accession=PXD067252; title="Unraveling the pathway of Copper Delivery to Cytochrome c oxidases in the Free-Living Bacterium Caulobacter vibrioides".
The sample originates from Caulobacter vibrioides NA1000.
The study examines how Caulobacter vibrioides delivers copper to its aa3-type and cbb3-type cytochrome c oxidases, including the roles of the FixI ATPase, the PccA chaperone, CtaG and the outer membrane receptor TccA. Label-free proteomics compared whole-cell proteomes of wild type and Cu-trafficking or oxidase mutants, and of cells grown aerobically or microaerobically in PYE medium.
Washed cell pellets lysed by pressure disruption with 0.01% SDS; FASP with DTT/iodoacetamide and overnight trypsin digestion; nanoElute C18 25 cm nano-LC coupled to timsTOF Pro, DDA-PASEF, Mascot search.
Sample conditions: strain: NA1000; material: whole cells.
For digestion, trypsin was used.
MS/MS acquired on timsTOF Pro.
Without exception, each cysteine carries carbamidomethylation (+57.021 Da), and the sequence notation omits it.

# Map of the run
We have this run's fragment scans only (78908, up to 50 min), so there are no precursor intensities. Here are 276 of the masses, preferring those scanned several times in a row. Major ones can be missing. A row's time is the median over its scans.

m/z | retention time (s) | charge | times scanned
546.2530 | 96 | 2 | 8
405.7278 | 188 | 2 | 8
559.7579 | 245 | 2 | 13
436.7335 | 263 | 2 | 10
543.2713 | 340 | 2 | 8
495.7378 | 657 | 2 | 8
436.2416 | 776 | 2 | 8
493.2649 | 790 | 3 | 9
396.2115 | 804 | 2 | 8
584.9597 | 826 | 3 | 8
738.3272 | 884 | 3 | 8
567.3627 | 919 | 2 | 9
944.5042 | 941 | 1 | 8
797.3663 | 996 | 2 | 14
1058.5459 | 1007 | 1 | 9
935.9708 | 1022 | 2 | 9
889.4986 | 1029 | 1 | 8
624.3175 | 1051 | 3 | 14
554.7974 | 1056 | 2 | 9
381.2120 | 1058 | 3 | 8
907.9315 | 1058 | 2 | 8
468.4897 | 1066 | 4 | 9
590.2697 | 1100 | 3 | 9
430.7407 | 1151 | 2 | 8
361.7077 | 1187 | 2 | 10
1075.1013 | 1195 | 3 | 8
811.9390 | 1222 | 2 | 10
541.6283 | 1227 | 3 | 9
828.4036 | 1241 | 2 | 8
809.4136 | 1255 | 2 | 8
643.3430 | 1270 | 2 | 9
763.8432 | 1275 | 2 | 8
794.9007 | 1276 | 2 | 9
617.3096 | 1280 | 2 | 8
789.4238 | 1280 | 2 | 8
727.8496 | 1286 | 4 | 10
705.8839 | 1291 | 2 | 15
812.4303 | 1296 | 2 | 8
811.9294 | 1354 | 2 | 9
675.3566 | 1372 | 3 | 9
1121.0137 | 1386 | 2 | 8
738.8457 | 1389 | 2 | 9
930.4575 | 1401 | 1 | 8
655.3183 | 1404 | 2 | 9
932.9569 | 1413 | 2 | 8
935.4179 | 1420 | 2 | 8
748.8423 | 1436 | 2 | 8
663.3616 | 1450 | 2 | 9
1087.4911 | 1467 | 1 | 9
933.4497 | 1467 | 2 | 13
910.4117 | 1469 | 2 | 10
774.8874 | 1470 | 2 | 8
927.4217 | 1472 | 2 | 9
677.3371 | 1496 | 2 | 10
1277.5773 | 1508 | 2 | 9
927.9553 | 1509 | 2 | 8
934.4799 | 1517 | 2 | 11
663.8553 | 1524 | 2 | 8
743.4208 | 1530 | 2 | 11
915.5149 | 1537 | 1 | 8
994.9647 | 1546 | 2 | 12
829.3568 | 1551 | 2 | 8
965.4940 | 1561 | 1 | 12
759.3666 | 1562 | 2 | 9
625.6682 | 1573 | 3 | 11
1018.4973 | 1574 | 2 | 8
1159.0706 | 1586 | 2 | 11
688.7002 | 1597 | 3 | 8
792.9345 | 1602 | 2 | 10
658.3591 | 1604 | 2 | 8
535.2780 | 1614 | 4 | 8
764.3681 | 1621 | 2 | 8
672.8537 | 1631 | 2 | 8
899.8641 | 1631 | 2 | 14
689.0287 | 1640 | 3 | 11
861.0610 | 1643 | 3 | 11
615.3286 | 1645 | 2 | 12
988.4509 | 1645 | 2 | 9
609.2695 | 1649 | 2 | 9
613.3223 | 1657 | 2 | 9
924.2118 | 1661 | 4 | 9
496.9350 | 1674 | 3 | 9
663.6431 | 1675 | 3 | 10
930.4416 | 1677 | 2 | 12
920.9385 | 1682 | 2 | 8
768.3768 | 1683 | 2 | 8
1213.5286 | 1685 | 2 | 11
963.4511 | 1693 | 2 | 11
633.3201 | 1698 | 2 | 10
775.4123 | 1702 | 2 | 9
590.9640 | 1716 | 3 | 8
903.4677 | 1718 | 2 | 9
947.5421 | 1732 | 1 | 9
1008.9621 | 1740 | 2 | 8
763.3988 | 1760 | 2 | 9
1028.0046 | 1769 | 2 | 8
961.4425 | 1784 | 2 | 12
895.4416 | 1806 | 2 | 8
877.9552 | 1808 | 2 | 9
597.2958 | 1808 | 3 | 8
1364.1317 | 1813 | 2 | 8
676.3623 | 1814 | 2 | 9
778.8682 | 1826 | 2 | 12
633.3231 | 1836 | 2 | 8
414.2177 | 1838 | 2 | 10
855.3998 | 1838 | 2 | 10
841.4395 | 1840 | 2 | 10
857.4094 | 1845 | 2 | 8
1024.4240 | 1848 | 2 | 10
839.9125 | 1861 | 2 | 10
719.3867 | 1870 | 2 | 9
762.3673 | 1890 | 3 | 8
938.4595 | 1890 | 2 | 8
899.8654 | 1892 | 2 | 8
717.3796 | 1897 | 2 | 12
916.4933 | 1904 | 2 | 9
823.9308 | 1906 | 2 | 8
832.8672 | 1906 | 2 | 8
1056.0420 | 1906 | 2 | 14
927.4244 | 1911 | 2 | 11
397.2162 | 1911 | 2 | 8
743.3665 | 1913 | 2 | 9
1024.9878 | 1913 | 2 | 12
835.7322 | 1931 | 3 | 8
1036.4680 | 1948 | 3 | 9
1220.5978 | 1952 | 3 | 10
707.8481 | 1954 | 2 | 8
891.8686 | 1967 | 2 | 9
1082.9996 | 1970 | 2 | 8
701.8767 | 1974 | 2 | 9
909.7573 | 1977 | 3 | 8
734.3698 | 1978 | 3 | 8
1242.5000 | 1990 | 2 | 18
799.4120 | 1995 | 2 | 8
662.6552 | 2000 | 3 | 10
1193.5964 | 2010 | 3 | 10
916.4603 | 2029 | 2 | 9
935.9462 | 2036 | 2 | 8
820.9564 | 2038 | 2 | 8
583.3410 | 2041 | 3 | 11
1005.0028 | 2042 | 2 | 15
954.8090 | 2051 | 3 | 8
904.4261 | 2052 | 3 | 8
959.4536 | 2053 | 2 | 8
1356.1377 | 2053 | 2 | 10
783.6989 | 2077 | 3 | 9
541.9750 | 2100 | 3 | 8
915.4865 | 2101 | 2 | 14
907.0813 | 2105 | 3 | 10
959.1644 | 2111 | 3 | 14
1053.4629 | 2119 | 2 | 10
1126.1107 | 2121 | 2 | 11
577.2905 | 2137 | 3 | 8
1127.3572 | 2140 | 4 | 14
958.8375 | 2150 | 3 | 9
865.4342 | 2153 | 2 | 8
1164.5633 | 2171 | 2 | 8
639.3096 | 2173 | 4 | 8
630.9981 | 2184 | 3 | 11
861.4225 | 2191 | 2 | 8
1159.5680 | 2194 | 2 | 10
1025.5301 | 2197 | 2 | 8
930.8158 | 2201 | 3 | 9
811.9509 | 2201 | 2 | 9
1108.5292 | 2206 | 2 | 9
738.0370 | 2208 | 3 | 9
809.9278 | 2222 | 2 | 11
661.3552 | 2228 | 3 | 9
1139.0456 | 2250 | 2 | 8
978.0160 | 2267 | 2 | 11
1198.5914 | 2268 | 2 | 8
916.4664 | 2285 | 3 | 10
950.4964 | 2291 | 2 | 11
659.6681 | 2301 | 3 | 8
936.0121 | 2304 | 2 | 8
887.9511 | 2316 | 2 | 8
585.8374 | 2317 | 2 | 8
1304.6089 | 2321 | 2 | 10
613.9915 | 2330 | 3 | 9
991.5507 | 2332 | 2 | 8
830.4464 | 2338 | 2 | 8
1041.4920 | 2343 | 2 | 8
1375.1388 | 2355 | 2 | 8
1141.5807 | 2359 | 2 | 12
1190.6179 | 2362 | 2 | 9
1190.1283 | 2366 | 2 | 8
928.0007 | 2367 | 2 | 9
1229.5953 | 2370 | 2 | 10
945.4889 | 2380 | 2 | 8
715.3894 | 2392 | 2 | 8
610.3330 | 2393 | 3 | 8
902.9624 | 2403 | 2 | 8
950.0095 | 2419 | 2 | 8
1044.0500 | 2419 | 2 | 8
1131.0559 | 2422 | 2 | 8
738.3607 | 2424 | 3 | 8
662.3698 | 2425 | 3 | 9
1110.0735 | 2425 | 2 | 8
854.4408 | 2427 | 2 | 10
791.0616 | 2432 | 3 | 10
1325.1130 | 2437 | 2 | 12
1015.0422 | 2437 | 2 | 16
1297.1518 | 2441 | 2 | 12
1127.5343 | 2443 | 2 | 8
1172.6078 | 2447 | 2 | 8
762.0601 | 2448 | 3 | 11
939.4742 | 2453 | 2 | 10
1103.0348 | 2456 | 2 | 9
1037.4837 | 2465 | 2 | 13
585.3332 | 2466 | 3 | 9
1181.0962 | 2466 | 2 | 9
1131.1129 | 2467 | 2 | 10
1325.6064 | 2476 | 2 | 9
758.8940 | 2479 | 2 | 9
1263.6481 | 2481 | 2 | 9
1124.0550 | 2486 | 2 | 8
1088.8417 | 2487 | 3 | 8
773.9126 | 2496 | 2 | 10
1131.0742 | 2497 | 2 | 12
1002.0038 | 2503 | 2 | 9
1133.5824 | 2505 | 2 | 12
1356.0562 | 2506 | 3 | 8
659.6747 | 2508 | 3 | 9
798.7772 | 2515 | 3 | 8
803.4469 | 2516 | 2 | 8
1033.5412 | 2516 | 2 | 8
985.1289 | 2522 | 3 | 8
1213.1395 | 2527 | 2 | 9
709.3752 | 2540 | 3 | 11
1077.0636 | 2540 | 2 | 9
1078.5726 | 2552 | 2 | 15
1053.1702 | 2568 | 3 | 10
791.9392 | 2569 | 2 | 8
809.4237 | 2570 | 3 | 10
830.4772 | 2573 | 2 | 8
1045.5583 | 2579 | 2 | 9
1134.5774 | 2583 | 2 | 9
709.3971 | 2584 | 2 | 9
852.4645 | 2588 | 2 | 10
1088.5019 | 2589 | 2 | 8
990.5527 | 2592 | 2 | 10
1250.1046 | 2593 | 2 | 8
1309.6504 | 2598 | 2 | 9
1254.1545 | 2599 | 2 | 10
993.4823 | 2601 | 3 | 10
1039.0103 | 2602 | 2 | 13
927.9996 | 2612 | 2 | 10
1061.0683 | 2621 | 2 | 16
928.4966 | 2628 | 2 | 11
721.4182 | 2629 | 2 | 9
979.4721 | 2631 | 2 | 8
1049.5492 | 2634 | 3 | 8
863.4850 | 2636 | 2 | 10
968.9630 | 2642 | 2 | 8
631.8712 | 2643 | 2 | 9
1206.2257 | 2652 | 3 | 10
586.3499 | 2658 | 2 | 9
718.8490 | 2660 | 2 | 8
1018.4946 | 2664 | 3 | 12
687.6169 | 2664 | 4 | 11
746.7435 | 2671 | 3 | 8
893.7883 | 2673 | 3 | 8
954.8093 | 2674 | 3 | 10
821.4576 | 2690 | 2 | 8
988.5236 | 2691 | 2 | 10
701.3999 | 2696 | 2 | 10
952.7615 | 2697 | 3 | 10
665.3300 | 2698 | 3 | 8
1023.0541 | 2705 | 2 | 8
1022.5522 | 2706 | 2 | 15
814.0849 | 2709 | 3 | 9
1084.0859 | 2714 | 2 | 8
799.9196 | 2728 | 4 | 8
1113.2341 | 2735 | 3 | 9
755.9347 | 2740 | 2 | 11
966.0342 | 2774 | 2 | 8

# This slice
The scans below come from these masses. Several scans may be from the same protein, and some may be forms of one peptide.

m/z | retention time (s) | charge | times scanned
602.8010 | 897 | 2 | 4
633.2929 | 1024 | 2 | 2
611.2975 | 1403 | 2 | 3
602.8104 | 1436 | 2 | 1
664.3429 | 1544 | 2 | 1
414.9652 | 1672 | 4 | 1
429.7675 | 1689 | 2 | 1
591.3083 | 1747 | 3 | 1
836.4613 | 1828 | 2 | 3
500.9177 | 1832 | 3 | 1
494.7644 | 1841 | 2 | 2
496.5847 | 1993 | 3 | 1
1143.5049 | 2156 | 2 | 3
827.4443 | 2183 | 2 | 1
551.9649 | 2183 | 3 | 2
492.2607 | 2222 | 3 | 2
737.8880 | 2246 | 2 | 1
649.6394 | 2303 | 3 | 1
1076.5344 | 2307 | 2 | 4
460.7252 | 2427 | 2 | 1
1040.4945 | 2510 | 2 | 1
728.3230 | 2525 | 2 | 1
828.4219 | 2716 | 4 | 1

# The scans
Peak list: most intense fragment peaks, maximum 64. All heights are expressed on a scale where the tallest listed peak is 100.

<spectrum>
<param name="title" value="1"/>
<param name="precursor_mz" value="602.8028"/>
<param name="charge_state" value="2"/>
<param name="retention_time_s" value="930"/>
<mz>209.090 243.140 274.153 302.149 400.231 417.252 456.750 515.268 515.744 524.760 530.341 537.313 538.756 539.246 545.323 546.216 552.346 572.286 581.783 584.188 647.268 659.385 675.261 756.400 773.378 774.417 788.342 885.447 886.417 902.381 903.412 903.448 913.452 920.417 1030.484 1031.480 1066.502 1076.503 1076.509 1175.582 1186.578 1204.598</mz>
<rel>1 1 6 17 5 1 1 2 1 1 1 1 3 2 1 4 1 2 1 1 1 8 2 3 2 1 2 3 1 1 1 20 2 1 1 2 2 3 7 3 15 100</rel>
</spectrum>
Assignment: no reliable match

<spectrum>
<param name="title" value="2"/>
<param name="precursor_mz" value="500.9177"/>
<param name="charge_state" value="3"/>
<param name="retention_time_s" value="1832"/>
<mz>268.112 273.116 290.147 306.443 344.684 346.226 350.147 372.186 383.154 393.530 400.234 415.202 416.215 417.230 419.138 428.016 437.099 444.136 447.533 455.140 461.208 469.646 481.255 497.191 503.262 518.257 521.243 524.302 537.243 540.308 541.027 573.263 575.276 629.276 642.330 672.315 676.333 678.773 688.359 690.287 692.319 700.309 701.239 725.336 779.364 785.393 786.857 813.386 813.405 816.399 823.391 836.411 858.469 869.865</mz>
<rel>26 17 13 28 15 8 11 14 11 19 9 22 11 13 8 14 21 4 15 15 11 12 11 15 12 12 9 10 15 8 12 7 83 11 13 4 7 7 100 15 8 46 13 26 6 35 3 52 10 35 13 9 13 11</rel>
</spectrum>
Assignment: AAYHEAGLLGEVDR, strong, 90%
Protein: tRNA-dihydrouridine(20/20a) synthase (dusA, A0A0H3C7X0)
What each peak is:
* 688.359 = y(6)
* 575.276 = y(5)
* 813.386 = b(8)
* 700.309 = b(7)
* 785.393 = a(8)
* 273.116 = y(2)-NH3
* 344.684 = y(6)++
* 372.186 = y(3)-NH3
* 858.469 = y(8)
* 290.147 = y(2)
* 518.257 = y(4)

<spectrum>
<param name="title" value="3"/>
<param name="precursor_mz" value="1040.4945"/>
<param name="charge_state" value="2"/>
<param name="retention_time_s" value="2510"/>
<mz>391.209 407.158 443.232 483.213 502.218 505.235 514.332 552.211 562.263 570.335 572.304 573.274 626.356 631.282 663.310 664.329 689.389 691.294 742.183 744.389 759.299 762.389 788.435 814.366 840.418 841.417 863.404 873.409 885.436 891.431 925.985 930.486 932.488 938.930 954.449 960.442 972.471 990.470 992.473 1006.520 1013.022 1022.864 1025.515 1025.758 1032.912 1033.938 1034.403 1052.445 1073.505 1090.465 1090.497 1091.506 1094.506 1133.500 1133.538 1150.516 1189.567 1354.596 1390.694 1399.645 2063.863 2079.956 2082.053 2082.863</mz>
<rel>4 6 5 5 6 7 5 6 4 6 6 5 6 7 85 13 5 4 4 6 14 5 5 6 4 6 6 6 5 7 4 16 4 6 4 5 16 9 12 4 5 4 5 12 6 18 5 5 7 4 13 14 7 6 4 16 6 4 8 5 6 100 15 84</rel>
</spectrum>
Assignment: LFEDGESLVCPAVPFDER, strong, 90%
Protein: MmcQ/YjbR family DNA-binding protein (CCNA_03539, A0A0H3CBU8)
What each peak is:
* 663.310 = y(5)
* 930.486 = y(8)
* 972.471 = b(9)-H2O
* 1150.516 = b(10)
* 1091.506 = y(9) M+1
* 1090.497 = y(9)
* 990.470 = b(9)
* 505.235 = b(4)
* 1189.567 = y(10)
* 873.409 = b(8)-H2O
* 762.389 = y(6)
* 1399.645 = b(13)-H2O
* 691.294 = b(6)

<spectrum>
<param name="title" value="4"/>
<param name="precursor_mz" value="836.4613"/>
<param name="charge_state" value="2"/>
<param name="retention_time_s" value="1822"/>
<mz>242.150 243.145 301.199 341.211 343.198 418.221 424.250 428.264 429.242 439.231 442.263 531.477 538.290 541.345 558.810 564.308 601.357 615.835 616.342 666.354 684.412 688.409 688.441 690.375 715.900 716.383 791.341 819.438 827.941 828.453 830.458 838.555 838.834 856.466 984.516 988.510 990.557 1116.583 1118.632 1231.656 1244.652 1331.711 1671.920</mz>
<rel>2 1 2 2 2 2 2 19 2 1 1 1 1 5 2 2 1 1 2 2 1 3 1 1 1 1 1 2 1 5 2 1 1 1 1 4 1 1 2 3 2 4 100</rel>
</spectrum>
Assignment: VAAVTNKGNEFIPVGR, very strong, 99%
Protein: Phosphogluconate dehydratase (edd, A0A0H3CB86)
What each peak is:
* 1671.920 = prec
* 428.264 = y(4)
* 541.345 = y(5)
* 1331.711 = y(12)
* 988.510 = y(9)
* 688.409 = y(6)
* 666.354 = y(12)++
* 242.150 = b(3)
* 1244.652 = b(12)
* 558.810 = y(10)++
* 424.250 = b(5)-H2O
* 343.198 = internal AAVT
* 442.263 = b(5)
* 538.290 = b(6)-H2O
* 615.835 = y(11)++
* 715.900 = y(13)++
* 984.516 = b(10)
* 827.941 = prec-NH3++
* 684.412 = b(7)

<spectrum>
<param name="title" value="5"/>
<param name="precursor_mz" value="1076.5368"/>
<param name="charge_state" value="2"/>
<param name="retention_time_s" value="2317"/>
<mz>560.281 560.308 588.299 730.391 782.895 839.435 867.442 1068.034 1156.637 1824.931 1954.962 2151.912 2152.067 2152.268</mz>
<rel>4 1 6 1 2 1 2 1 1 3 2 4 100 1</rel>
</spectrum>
Assignment: TPEFLPLSDDAVHAVSGPSGR, strong, 90%
Protein: PhoH-like protein (phoH, A0A0H3C556)
What each peak is:
* 2152.067 = prec
* 588.299 = b(5)
* 560.281 = y(6)
* 1824.931 = y(18)
* 782.895 = y(16)++
* 867.442 = y(9)
* 560.308 = a(5)
* 1068.034 = prec-NH3++
* 730.391 = y(8)
* 839.435 = y(17)++

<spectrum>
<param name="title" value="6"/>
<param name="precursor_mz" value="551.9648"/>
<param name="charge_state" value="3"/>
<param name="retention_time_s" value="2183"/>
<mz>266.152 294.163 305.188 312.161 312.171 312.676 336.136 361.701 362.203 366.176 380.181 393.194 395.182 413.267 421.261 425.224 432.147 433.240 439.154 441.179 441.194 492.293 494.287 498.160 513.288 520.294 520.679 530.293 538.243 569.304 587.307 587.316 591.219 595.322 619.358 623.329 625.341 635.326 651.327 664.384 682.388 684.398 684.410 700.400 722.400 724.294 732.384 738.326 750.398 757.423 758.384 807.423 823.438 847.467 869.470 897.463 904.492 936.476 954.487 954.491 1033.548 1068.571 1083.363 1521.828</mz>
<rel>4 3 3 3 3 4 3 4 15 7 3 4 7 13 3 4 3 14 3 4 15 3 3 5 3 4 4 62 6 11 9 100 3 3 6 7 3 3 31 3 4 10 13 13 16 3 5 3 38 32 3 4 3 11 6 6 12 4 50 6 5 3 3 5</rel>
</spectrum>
Assignment: MATHPLVFGLGPAGTGK, very strong, 99%
Protein: PhoH-like protein (phoH, A0A0H3C556)
What each peak is:
* 587.316 = y(7)
* 530.293 = y(6)
* 954.487 = b(9)
* 750.398 = b(7)
* 757.423 = y(9)
* 651.327 = b(6)
* 722.400 = a(7)
* 362.203 = y(4)
* 441.194 = b(4)
* 433.240 = y(5)
* 700.400 = y(8)
* 904.492 = y(10)
* 569.304 = y(7)-H2O
* 869.470 = a(8)
* 897.463 = b(8)
* 538.243 = b(5)
* 732.384 = b(7)-H2O
* 682.388 = y(8)-H2O
* 936.476 = b(9)-H2O
* 305.188 = y(3)
* 294.163 = y(7)++

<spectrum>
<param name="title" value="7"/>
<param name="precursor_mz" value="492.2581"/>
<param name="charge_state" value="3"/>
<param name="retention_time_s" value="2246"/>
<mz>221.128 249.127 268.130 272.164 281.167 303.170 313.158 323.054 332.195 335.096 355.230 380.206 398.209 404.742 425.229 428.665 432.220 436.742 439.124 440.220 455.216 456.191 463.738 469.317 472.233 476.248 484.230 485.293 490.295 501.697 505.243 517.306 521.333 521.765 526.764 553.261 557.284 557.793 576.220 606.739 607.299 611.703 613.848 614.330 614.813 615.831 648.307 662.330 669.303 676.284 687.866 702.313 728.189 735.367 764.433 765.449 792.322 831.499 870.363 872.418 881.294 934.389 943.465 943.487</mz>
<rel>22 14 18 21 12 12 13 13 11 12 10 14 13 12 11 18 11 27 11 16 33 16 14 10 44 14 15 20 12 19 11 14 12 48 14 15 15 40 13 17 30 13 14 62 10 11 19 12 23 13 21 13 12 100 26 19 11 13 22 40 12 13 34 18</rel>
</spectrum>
Assignment: TFLAVAHGAGMLMR, very strong, 99%
Protein: PhoH-like protein (phoH, A0A0H3C556)
What each peak is:
* 735.367 = y(7)
* 521.765 = y(10)++
* 472.233 = y(9)++
* 872.418 = y(8)
* 943.465 = y(9)
* 607.299 = y(5)
* 221.128 = a(2)
* 557.284 = y(11)++
* 249.127 = b(2)
* 332.195 = internal FLA

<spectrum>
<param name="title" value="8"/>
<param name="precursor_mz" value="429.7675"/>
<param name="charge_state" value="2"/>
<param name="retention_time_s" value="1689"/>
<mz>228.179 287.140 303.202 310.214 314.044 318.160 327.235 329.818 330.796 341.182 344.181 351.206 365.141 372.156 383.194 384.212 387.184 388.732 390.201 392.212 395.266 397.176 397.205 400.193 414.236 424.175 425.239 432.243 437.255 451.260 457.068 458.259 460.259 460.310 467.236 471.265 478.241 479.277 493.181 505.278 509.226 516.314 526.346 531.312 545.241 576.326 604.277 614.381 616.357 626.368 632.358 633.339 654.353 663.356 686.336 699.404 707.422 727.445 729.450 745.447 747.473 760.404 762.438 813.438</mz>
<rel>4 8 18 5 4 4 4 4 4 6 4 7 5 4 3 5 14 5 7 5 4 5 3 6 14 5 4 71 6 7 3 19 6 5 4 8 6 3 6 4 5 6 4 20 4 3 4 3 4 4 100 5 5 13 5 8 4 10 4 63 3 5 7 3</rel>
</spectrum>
Assignment: ILTVEGVK, very strong, 99%
Protein: tRNA-dihydrouridine(20/20a) synthase (dusA, A0A0H3C7X0)
What each peak is:
* 632.358 = y(6)
* 432.243 = y(4)
* 745.447 = y(7)
* 531.312 = y(5)
* 303.202 = y(3)
* 414.236 = y(4)-H2O
* 387.184 = internal TVEG
* 310.214 = b(3)-H2O

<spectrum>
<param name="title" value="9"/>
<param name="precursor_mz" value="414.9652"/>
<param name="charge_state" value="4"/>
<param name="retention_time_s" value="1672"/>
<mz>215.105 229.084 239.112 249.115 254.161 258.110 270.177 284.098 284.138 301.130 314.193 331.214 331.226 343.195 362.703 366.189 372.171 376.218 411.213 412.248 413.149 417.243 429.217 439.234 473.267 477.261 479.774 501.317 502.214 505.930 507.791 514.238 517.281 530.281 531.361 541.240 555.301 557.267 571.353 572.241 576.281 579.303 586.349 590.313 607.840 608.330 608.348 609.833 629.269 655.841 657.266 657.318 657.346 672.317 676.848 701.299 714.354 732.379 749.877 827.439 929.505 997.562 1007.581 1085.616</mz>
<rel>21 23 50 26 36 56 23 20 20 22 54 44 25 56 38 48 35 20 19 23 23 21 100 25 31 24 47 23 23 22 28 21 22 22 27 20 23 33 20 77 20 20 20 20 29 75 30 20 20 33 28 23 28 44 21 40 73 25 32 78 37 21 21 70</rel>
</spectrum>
Assignment: AAYHEAGLLGEVDRR, strong, 90%
Protein: tRNA-dihydrouridine(20/20a) synthase (dusA, A0A0H3C7X0)
What each peak is:
* 429.217 = y(3)-NH3
* 827.439 = y(7)-NH3
* 572.241 = b(5)
* 714.354 = y(6)-NH3
* 1085.616 = y(10)
* 258.110 = internal EAG
* 314.193 = y(2)-NH3
* 366.189 = y(6)++
* 372.171 = internal AYH
* 607.840 = y(11)++
* 507.791 = y(9)++
* 657.346 = y(5)-NH3
* 331.226 = y(2)
* 997.562 = y(9)-NH3

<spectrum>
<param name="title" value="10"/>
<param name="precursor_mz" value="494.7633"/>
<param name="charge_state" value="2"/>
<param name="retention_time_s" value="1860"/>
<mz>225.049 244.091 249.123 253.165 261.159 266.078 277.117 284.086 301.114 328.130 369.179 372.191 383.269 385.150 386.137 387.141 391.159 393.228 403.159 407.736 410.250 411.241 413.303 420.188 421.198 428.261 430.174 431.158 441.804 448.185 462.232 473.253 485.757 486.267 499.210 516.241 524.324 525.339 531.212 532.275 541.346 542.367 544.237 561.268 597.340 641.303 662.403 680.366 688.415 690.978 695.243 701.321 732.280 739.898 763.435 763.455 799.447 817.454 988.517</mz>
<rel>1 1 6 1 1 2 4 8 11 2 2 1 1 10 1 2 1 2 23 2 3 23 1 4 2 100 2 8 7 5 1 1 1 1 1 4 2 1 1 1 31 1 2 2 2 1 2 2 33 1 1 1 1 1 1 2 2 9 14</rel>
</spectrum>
Against scan 4, the neutral mass is about 683.40 Da lighter. The peaks in common include scan 4's y(4), y(5) and y(6). Moved by the same mass: scan 4's b(10) to 301.114 (b(3) here), b(12) to 561.268 (b(5) here).
Assignment: GNEFIPVGR, very strong, 99%
Protein: Phosphogluconate dehydratase (edd, A0A0H3CB86)
What each peak is:
* 428.261 = y(4)
* 688.415 = y(6)
* 541.346 = y(5)
* 411.241 = y(4)-NH3
* 988.517 = prec
* 301.114 = b(3)
* 817.454 = y(7)
* 284.086 = b(3)-NH3
* 431.158 = b(4)-NH3
* 249.123 = internal EF-CO
* 448.185 = b(4)
* 277.117 = internal EF
* 420.188 = a(4)
* 410.250 = y(4)-H2O
* 561.268 = b(5)
* 799.447 = y(7)-H2O
* 430.174 = b(4)-H2O
* 544.237 = b(5)-NH3
* 524.324 = y(5)-NH3
* 261.159 = internal FI
* 391.159 = internal NEF
* 244.091 = internal NE
* 485.757 = prec-H2O++
* 641.303 = b(6)-NH3

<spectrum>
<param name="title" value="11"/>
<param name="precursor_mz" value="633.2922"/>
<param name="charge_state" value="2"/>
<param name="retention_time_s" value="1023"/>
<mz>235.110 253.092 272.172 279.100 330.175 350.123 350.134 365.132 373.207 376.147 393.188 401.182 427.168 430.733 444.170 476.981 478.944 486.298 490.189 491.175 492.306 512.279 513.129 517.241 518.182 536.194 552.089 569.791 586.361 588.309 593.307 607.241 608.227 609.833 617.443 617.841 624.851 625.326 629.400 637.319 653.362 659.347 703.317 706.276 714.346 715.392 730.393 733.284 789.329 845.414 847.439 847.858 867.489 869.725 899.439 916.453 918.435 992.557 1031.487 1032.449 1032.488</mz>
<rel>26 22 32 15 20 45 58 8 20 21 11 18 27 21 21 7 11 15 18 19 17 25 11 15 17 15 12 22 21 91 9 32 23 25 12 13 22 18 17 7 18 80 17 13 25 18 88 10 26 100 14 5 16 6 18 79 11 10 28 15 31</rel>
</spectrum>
Assignment: AYDADAAQSTPR, very strong, 99%
Protein: PhoH-like protein (phoH, A0A0H3C556)
What each peak is:
* 845.414 = y(8)
* 588.309 = y(5)
* 730.393 = y(7)
* 659.347 = y(6)
* 916.453 = y(9)
* 350.134 = b(3)
* 272.172 = y(2)
* 607.241 = b(6)
* 1032.488 = y(10) M+1
* 1031.487 = y(10)
* 235.110 = b(2)
* 330.175 = y(6)++
* 899.439 = y(9)-NH3
* 518.182 = b(5)-H2O
* 279.100 = internal YD
* 536.194 = b(5)

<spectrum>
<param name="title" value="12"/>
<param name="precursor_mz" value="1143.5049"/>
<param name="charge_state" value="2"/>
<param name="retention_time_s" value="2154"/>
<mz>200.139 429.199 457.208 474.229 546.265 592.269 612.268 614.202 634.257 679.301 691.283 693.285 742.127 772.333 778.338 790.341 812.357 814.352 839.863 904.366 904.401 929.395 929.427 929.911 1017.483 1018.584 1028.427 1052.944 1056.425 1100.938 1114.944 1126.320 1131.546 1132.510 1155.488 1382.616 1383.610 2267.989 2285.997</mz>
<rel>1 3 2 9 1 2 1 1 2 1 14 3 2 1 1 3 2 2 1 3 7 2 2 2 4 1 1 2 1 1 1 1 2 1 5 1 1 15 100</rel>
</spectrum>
Assignment: IAEDYGYDEVNLNVGCPSDR, very strong, 99%
Protein: tRNA-dihydrouridine(20/20a) synthase (dusA, A0A0H3C7X0)
What each peak is:
* 2285.997 = prec
* 691.283 = y(6)
* 474.229 = y(4)
* 904.401 = y(8)
* 1155.488 = b(10)
* 1017.483 = y(9)
* 429.199 = b(4)
* 790.341 = y(7)
* 634.257 = y(5)
* 812.357 = b(7)
* 592.269 = b(5)
* 457.208 = y(4)-NH3
* 929.395 = y(16)++
* 1383.610 = b(12) M+1
* 772.333 = y(7)-H2O
* 1382.616 = b(12)
* 1056.425 = b(9)
* 1028.427 = a(9)

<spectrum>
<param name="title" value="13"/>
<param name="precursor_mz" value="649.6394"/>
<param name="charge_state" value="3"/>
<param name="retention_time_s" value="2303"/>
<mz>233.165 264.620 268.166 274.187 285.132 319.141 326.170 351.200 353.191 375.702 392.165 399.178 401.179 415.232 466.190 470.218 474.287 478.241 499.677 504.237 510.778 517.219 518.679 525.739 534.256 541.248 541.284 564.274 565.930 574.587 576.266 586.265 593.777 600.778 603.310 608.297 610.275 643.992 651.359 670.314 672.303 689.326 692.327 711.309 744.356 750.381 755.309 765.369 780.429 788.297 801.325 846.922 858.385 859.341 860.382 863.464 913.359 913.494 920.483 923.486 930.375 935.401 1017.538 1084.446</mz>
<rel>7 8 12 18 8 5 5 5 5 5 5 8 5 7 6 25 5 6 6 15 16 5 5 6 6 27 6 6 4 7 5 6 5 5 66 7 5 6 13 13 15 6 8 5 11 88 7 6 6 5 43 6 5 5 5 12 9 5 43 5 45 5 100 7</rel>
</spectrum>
Assignment: GGHFAAMEEPGLFVDDVR, very strong, 99%
Protein: Epoxide hydrolase (CCNA_03188, A0A0H3CE67)
What each peak is:
* 1017.538 = y(9)
* 750.381 = y(6)
* 603.310 = y(5)
* 930.375 = b(9)
* 920.483 = y(8)
* 801.325 = b(8)
* 541.248 = b(6)
* 470.218 = b(5)
* 274.187 = y(2)
* 504.237 = y(4)
* 672.303 = b(7)
* 268.166 = internal PGL
* 863.464 = y(7)
* 399.178 = b(4)
* 415.232 = internal PGLF
* 1084.446 = b(11)
* 392.165 = b(8)-H2O++
* 401.179 = b(8)++

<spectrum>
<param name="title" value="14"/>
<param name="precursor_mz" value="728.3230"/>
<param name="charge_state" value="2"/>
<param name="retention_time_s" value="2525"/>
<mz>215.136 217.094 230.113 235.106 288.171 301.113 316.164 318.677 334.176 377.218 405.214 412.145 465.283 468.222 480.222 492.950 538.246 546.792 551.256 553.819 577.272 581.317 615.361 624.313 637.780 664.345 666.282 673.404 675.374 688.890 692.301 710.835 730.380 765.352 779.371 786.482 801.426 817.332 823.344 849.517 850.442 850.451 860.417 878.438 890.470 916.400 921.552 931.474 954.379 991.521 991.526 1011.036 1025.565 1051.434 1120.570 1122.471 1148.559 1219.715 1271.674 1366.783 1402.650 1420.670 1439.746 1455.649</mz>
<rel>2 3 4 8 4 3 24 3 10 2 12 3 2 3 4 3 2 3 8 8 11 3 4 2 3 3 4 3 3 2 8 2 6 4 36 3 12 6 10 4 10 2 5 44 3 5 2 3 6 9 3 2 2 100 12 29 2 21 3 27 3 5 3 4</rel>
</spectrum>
Assignment: FSVAPMMDWTDR, very strong, 99%
Protein: tRNA-dihydrouridine(20/20a) synthase (dusA, A0A0H3C7X0)
What each peak is:
* 1051.434 = y(8)
* 1122.471 = y(9)
* 316.164 = b(3)-H2O
* 405.214 = b(4)
* 577.272 = y(4)
* 823.344 = y(6)
* 334.176 = b(3)
* 235.106 = b(2)
* 692.301 = y(5)
* 954.379 = y(7)
* 1455.649 = prec
* 217.094 = b(2)-H2O
* 377.218 = a(4)

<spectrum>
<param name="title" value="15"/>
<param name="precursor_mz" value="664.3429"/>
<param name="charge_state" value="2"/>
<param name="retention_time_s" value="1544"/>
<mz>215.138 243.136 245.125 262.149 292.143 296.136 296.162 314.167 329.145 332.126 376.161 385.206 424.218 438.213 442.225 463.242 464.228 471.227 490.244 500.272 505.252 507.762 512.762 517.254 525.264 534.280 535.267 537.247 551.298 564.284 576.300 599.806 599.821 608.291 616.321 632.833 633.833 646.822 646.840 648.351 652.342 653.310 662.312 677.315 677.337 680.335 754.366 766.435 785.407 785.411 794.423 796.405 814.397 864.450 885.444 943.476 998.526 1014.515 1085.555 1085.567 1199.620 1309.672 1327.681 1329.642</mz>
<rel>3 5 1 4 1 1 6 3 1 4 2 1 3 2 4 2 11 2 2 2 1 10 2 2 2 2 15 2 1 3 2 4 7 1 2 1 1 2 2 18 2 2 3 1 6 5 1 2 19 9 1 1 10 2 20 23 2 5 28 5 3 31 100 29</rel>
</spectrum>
Assignment: ELAAGTHLAAMSR, very strong, 99%
Protein: tRNA-dihydrouridine(20/20a) synthase (dusA, A0A0H3C7X0)
What each peak is:
* 1327.681 = prec
* 1085.555 = y(11)
* 943.476 = y(9)
* 785.407 = y(7)
* 648.351 = y(6)
* 535.267 = y(5)
* 464.228 = y(4)
* 507.762 = y(10)++
* 599.821 = y(12)++
* 296.162 = b(3)-H2O
* 243.136 = b(2)
* 680.335 = b(7)
* 1014.515 = y(10)
* 442.225 = b(5)
* 262.149 = y(2)
* 314.167 = b(3)
* 424.218 = b(5)-H2O
* 215.138 = a(2)
* 652.342 = a(7)
* 525.264 = b(6)-H2O
* 376.161 = y(3)-NH3
* 864.450 = b(9)
* 517.254 = y(5)-H2O
* 463.242 = y(9)-H2O++
* 534.280 = y(11)-H2O++
* 385.206 = b(4)
* 296.136 = internal GTH
* 245.125 = y(2)-NH3
Further peaks fit a co-eluting peptide: MAELAHTALGCR [z=2] - b(3) 332.126, y(4) 505.252, b(6) 653.310, y(6) 677.337, y(7) 814.397, y(9) 998.526

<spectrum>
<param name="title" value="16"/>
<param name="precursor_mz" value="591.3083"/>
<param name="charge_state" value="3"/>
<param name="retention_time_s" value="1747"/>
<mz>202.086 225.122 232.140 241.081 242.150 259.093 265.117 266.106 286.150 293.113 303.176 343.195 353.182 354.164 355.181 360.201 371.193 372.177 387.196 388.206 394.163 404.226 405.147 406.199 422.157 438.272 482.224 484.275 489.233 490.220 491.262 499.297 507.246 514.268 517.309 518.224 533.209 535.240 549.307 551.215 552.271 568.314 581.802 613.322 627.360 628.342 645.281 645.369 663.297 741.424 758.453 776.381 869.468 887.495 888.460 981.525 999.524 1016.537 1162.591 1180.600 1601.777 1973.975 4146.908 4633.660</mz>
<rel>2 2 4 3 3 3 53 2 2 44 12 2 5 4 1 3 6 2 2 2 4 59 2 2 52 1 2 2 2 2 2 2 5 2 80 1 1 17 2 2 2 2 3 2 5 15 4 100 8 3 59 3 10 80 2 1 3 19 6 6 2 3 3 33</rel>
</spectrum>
Assignment: unassigned
A peptide near this m/z would explain some peaks: YEELQITAGR [z=2] - y(2) 232.140, b(2) 293.113, y(3) 303.176, y(4) 404.226, b(3) 422.157, y(5) 517.309, b(4) 535.240, y(6) 645.369, b(5) 663.297, y(7) 758.453, b(6) 776.381, y(8) 887.495, y(9) 1016.537

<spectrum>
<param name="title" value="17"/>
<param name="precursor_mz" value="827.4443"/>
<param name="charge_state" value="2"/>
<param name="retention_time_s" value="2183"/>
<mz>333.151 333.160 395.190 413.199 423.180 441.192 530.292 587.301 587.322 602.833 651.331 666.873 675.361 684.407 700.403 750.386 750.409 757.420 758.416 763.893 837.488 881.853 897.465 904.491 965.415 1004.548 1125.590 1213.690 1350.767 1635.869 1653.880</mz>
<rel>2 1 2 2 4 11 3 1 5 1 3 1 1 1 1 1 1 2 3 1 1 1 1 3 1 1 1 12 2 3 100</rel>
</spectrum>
The same neutral mass as scan 6, in a different charge state and at about the same time. Recurring here: scan 6's b(6), b(7), b(8), y(6), y(7), y(8), y(9) and y(10).
Assignment: MATHPLVFGLGPAGTGK, very strong, 99%
Protein: PhoH-like protein (phoH, A0A0H3C556)
What each peak is:
* 1653.880 = prec
* 1213.690 = y(13)
* 441.192 = b(4)
* 587.322 = y(7)
* 423.180 = b(4)-H2O
* 530.292 = y(6)
* 651.331 = b(6)
* 904.491 = y(10)
* 1350.767 = y(14)
* 413.199 = a(4)
* 757.420 = y(9)
* 700.403 = y(8)
* 750.386 = b(7)
* 666.873 = y(14)-H2O++
* 897.465 = b(8)
* 675.361 = b(14)++

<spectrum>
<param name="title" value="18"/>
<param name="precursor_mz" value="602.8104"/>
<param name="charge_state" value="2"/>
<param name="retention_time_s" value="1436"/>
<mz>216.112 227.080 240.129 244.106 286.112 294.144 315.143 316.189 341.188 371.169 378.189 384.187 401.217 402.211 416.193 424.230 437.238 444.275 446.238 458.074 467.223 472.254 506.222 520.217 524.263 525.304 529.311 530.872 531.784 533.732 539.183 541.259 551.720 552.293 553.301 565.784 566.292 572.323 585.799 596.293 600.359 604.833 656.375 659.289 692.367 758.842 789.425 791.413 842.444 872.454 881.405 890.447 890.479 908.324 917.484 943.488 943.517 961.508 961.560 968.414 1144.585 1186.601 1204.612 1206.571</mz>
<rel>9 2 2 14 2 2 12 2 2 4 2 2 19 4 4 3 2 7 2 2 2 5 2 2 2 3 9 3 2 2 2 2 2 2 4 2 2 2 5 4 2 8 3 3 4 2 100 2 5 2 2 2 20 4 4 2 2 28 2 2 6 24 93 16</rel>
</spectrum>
Assignment: unknown

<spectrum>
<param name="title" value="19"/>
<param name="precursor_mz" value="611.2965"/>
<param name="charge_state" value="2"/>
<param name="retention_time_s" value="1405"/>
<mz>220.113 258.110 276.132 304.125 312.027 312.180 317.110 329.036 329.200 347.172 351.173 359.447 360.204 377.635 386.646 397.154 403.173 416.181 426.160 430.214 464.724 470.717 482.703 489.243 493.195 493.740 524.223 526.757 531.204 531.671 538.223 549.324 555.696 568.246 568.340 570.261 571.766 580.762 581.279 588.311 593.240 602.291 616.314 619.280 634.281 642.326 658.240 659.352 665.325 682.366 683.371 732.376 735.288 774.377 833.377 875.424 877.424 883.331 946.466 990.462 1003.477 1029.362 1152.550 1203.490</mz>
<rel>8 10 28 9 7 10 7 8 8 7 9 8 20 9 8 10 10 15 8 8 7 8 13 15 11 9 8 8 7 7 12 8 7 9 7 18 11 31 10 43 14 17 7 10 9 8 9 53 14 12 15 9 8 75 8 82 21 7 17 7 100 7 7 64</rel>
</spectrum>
Assignment: AFGATDAVEQGR, very strong, 99%
Protein: Thiamine monophosphate synthase TenI (CCNA_03862, A0A0H3CDD5)
What each peak is:
* 1003.477 = y(10)
* 875.424 = y(8)
* 774.377 = y(7)
* 659.352 = y(6)
* 588.311 = y(5)
* 276.132 = b(3)
* 360.204 = y(3)
* 602.291 = prec-H2O++
* 946.466 = y(9)
* 489.243 = y(4)
* 258.110 = internal EQ
* 634.281 = b(7)
* 430.214 = b(5)-H2O
* 642.326 = y(6)-NH3
* 990.462 = b(10)
* 347.172 = b(4)
* 464.724 = y(9)-H2O++

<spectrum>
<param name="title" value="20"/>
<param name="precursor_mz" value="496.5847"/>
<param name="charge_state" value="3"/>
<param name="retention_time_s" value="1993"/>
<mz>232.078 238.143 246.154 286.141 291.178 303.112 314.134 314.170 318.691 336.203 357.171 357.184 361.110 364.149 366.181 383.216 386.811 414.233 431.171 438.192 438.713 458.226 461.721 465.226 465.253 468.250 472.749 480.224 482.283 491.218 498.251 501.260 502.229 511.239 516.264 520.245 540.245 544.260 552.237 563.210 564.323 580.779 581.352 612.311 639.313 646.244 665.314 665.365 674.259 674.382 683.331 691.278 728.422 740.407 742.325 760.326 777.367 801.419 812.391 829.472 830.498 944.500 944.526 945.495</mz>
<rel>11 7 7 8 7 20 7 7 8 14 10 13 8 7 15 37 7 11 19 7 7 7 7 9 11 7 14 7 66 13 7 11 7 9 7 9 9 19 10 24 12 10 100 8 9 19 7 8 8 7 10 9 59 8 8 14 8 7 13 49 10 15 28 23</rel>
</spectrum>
Assignment: CAAAGIDTFVVHAR, very strong, 99%
Protein: tRNA-dihydrouridine(20/20a) synthase (dusA, A0A0H3C7X0)
What each peak is:
* 581.352 = y(5)
* 482.283 = y(4)
* 728.422 = y(6)
* 829.472 = y(7)
* 383.216 = y(3)
* 303.112 = b(3)
* 431.171 = b(5)
* 544.260 = b(6)
* 944.500 = y(8)
* 366.181 = y(3)-NH3
* 336.203 = internal VVH
* 760.326 = b(8)
* 472.749 = y(8)++
* 564.323 = y(5)-NH3
* 232.078 = b(2)
* 465.253 = y(4)-NH3
* 286.141 = internal GID
* 742.325 = b(8)-H2O
* 364.149 = internal DTF
* 246.154 = y(2)
* 291.178 = y(5)++
* 516.264 = a(6)

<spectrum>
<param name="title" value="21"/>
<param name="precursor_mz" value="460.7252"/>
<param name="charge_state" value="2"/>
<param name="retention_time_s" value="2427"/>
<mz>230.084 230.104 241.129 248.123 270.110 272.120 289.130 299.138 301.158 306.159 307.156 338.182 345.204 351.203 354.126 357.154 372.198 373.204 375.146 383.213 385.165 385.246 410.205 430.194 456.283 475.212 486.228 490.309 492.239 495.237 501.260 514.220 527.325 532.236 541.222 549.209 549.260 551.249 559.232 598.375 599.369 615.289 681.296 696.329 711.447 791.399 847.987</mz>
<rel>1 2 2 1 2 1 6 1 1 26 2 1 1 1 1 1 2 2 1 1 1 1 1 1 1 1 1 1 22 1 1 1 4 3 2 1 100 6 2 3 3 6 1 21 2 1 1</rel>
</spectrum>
Assignment: [Glu->pyro-Glu]-ELFGWMR, moderate, 70%
Protein: Phosphogluconate dehydratase (edd, A0A0H3CB86), if the peptide is right
What each peak is:
* 549.260 = y(4)
* 306.159 = y(2)
* 492.239 = y(3)
* 696.329 = y(5)
* 289.130 = y(2)-NH3
* 615.289 = b(5)
* 532.236 = y(4)-NH3
* 475.212 = y(3)-NH3
* 375.146 = internal GWM

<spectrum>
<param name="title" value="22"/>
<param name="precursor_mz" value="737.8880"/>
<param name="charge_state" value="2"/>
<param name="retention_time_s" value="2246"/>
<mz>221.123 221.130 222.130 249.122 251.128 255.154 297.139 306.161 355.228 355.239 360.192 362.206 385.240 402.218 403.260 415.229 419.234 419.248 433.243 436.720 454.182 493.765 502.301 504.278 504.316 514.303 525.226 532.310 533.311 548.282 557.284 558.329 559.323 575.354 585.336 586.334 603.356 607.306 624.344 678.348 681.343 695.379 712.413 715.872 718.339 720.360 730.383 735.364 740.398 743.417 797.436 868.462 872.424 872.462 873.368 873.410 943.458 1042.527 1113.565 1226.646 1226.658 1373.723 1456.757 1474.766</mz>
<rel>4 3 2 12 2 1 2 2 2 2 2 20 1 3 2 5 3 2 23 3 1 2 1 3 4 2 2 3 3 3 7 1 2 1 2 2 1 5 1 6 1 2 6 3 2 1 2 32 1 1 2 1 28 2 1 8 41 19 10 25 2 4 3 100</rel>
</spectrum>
The same neutral mass as scan 7, at another charge and at about the same time. The peaks in common include scan 7's b(2), y(5), y(7), y(8), y(9) and y(11)++.
Assignment: TFLAVAHGAGMLMR, very strong, 99%
Protein: PhoH-like protein (phoH, A0A0H3C556)
What each peak is:
* 1474.766 = prec
* 943.458 = y(9)
* 735.364 = y(7)
* 872.424 = y(8)
* 1226.646 = y(12)
* 433.243 = b(4)
* 362.206 = b(3)
* 1042.527 = y(10)
* 249.122 = b(2)
* 1113.565 = y(11)
* 557.284 = y(11)++
* 678.348 = y(6)
* 712.413 = a(7)
* 415.229 = b(4)-H2O
* 607.306 = y(5)
* 1373.723 = y(13)
* 504.316 = a(5)
* 221.130 = a(2)
* 436.720 = y(8)++
* 402.218 = y(3)-NH3
* 532.310 = b(5)
* 514.303 = b(5)-H2O
* 718.339 = y(7)-NH3
* 585.336 = b(6)-H2O
* 419.248 = y(3)
* 306.161 = y(2)
* 797.436 = b(8)
* 575.354 = a(6)
* 868.462 = b(9)
* 603.356 = b(6)
* 740.398 = b(7)

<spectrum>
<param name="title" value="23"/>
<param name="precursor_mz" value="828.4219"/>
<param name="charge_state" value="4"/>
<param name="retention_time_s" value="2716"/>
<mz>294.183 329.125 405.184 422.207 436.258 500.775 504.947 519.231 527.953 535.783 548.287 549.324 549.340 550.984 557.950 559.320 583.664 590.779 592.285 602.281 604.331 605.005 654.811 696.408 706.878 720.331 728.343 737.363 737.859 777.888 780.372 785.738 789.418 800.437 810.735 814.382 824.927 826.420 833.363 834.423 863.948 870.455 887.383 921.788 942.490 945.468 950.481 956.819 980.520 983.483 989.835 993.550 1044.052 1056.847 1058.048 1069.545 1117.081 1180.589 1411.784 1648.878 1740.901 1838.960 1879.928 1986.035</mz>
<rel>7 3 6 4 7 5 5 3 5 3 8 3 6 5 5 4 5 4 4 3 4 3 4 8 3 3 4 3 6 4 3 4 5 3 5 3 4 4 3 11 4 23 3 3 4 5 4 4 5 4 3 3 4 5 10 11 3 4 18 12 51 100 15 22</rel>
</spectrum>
Assignment: ISAVKPEHHVIEAPCAVFQEQEDFIAAFK, strong, 90%
Protein: Phosphogluconate dehydratase (edd, A0A0H3CB86)
What each peak is:
* 1838.960 = b(17)
* 870.455 = b(16)++
* 1986.035 = b(18)
* 1411.784 = b(13)
* 696.408 = y(6)
* 294.183 = y(2)
* 436.258 = y(4)
* 549.340 = y(5)
* 590.779 = y(10)-NH3++
* 654.811 = y(11)-NH3++
* 826.420 = b(15)-NH3++
* 777.888 = y(13)-NH3++
* 728.343 = y(12)-NH3++

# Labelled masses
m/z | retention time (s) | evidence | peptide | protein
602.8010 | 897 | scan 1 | not assigned | -
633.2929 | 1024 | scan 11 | AYDADAAQSTPR | phoH
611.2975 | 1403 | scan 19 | AFGATDAVEQGR | Thiamine monophosphate synthase TenI (A0A0H3CDD5)
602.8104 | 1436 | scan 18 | not assigned | -
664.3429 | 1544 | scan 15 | ELAAGTHLAAMSR | dusA
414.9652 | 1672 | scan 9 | AAYHEAGLLGEVDRR | dusA
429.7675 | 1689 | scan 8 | ILTVEGVK | dusA
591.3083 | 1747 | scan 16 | not assigned | -
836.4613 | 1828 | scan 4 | VAAVTNKGNEFIPVGR | edd
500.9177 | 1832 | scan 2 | AAYHEAGLLGEVDR | dusA
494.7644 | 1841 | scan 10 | GNEFIPVGR | edd
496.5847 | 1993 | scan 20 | CAAAGIDTFVVHAR | dusA
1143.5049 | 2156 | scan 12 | IAEDYGYDEVNLNVGCPSDR | dusA
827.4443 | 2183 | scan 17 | MATHPLVFGLGPAGTGK | phoH
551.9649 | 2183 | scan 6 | MATHPLVFGLGPAGTGK | phoH
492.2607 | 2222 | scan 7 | TFLAVAHGAGMLMR | phoH
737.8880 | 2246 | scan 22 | TFLAVAHGAGMLMR | phoH
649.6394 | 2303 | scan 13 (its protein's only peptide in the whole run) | GGHFAAMEEPGLFVDDVR | Epoxide hydrolase (A0A0H3CE67) (rests on one peptide)
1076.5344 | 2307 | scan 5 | TPEFLPLSDDAVHAVSGPSGR | phoH
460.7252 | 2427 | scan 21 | [Glu->pyro-Glu]-ELFGWMR (uncertain) | edd, if the peptide is right
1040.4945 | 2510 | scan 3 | LFEDGESLVCPAVPFDER | MmcQ/YjbR family DNA-binding protein (A0A0H3CBU8)
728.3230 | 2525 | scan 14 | FSVAPMMDWTDR | dusA
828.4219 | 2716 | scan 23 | ISAVKPEHHVIEAPCAVFQEQEDFIAAFK | edd

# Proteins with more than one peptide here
- Scans 2, 8, 9, 12, 14, 15 and 20: 7 peptides of tRNA-dihydrouridine(20/20a) synthase (dusA, A0A0H3C7X0). These scans cover residues 12-23, 84-103, 159-172, 235-249, 274-286 and 304-311 of its 341 residues.
- Scans 4, 10 and 23: 3 peptides of Phosphogluconate dehydratase (edd, A0A0H3CB86). These scans cover residues 267-282 and 436-464 of its 602 residues. Scan 21 may belong here too.
- Scans 5, 6, 7, 11, 17 and 22: 4 peptides of PhoH-like protein (phoH, A0A0H3C556). These scans cover residues 4-24, 116-146 and 303-314 of its 314 residues.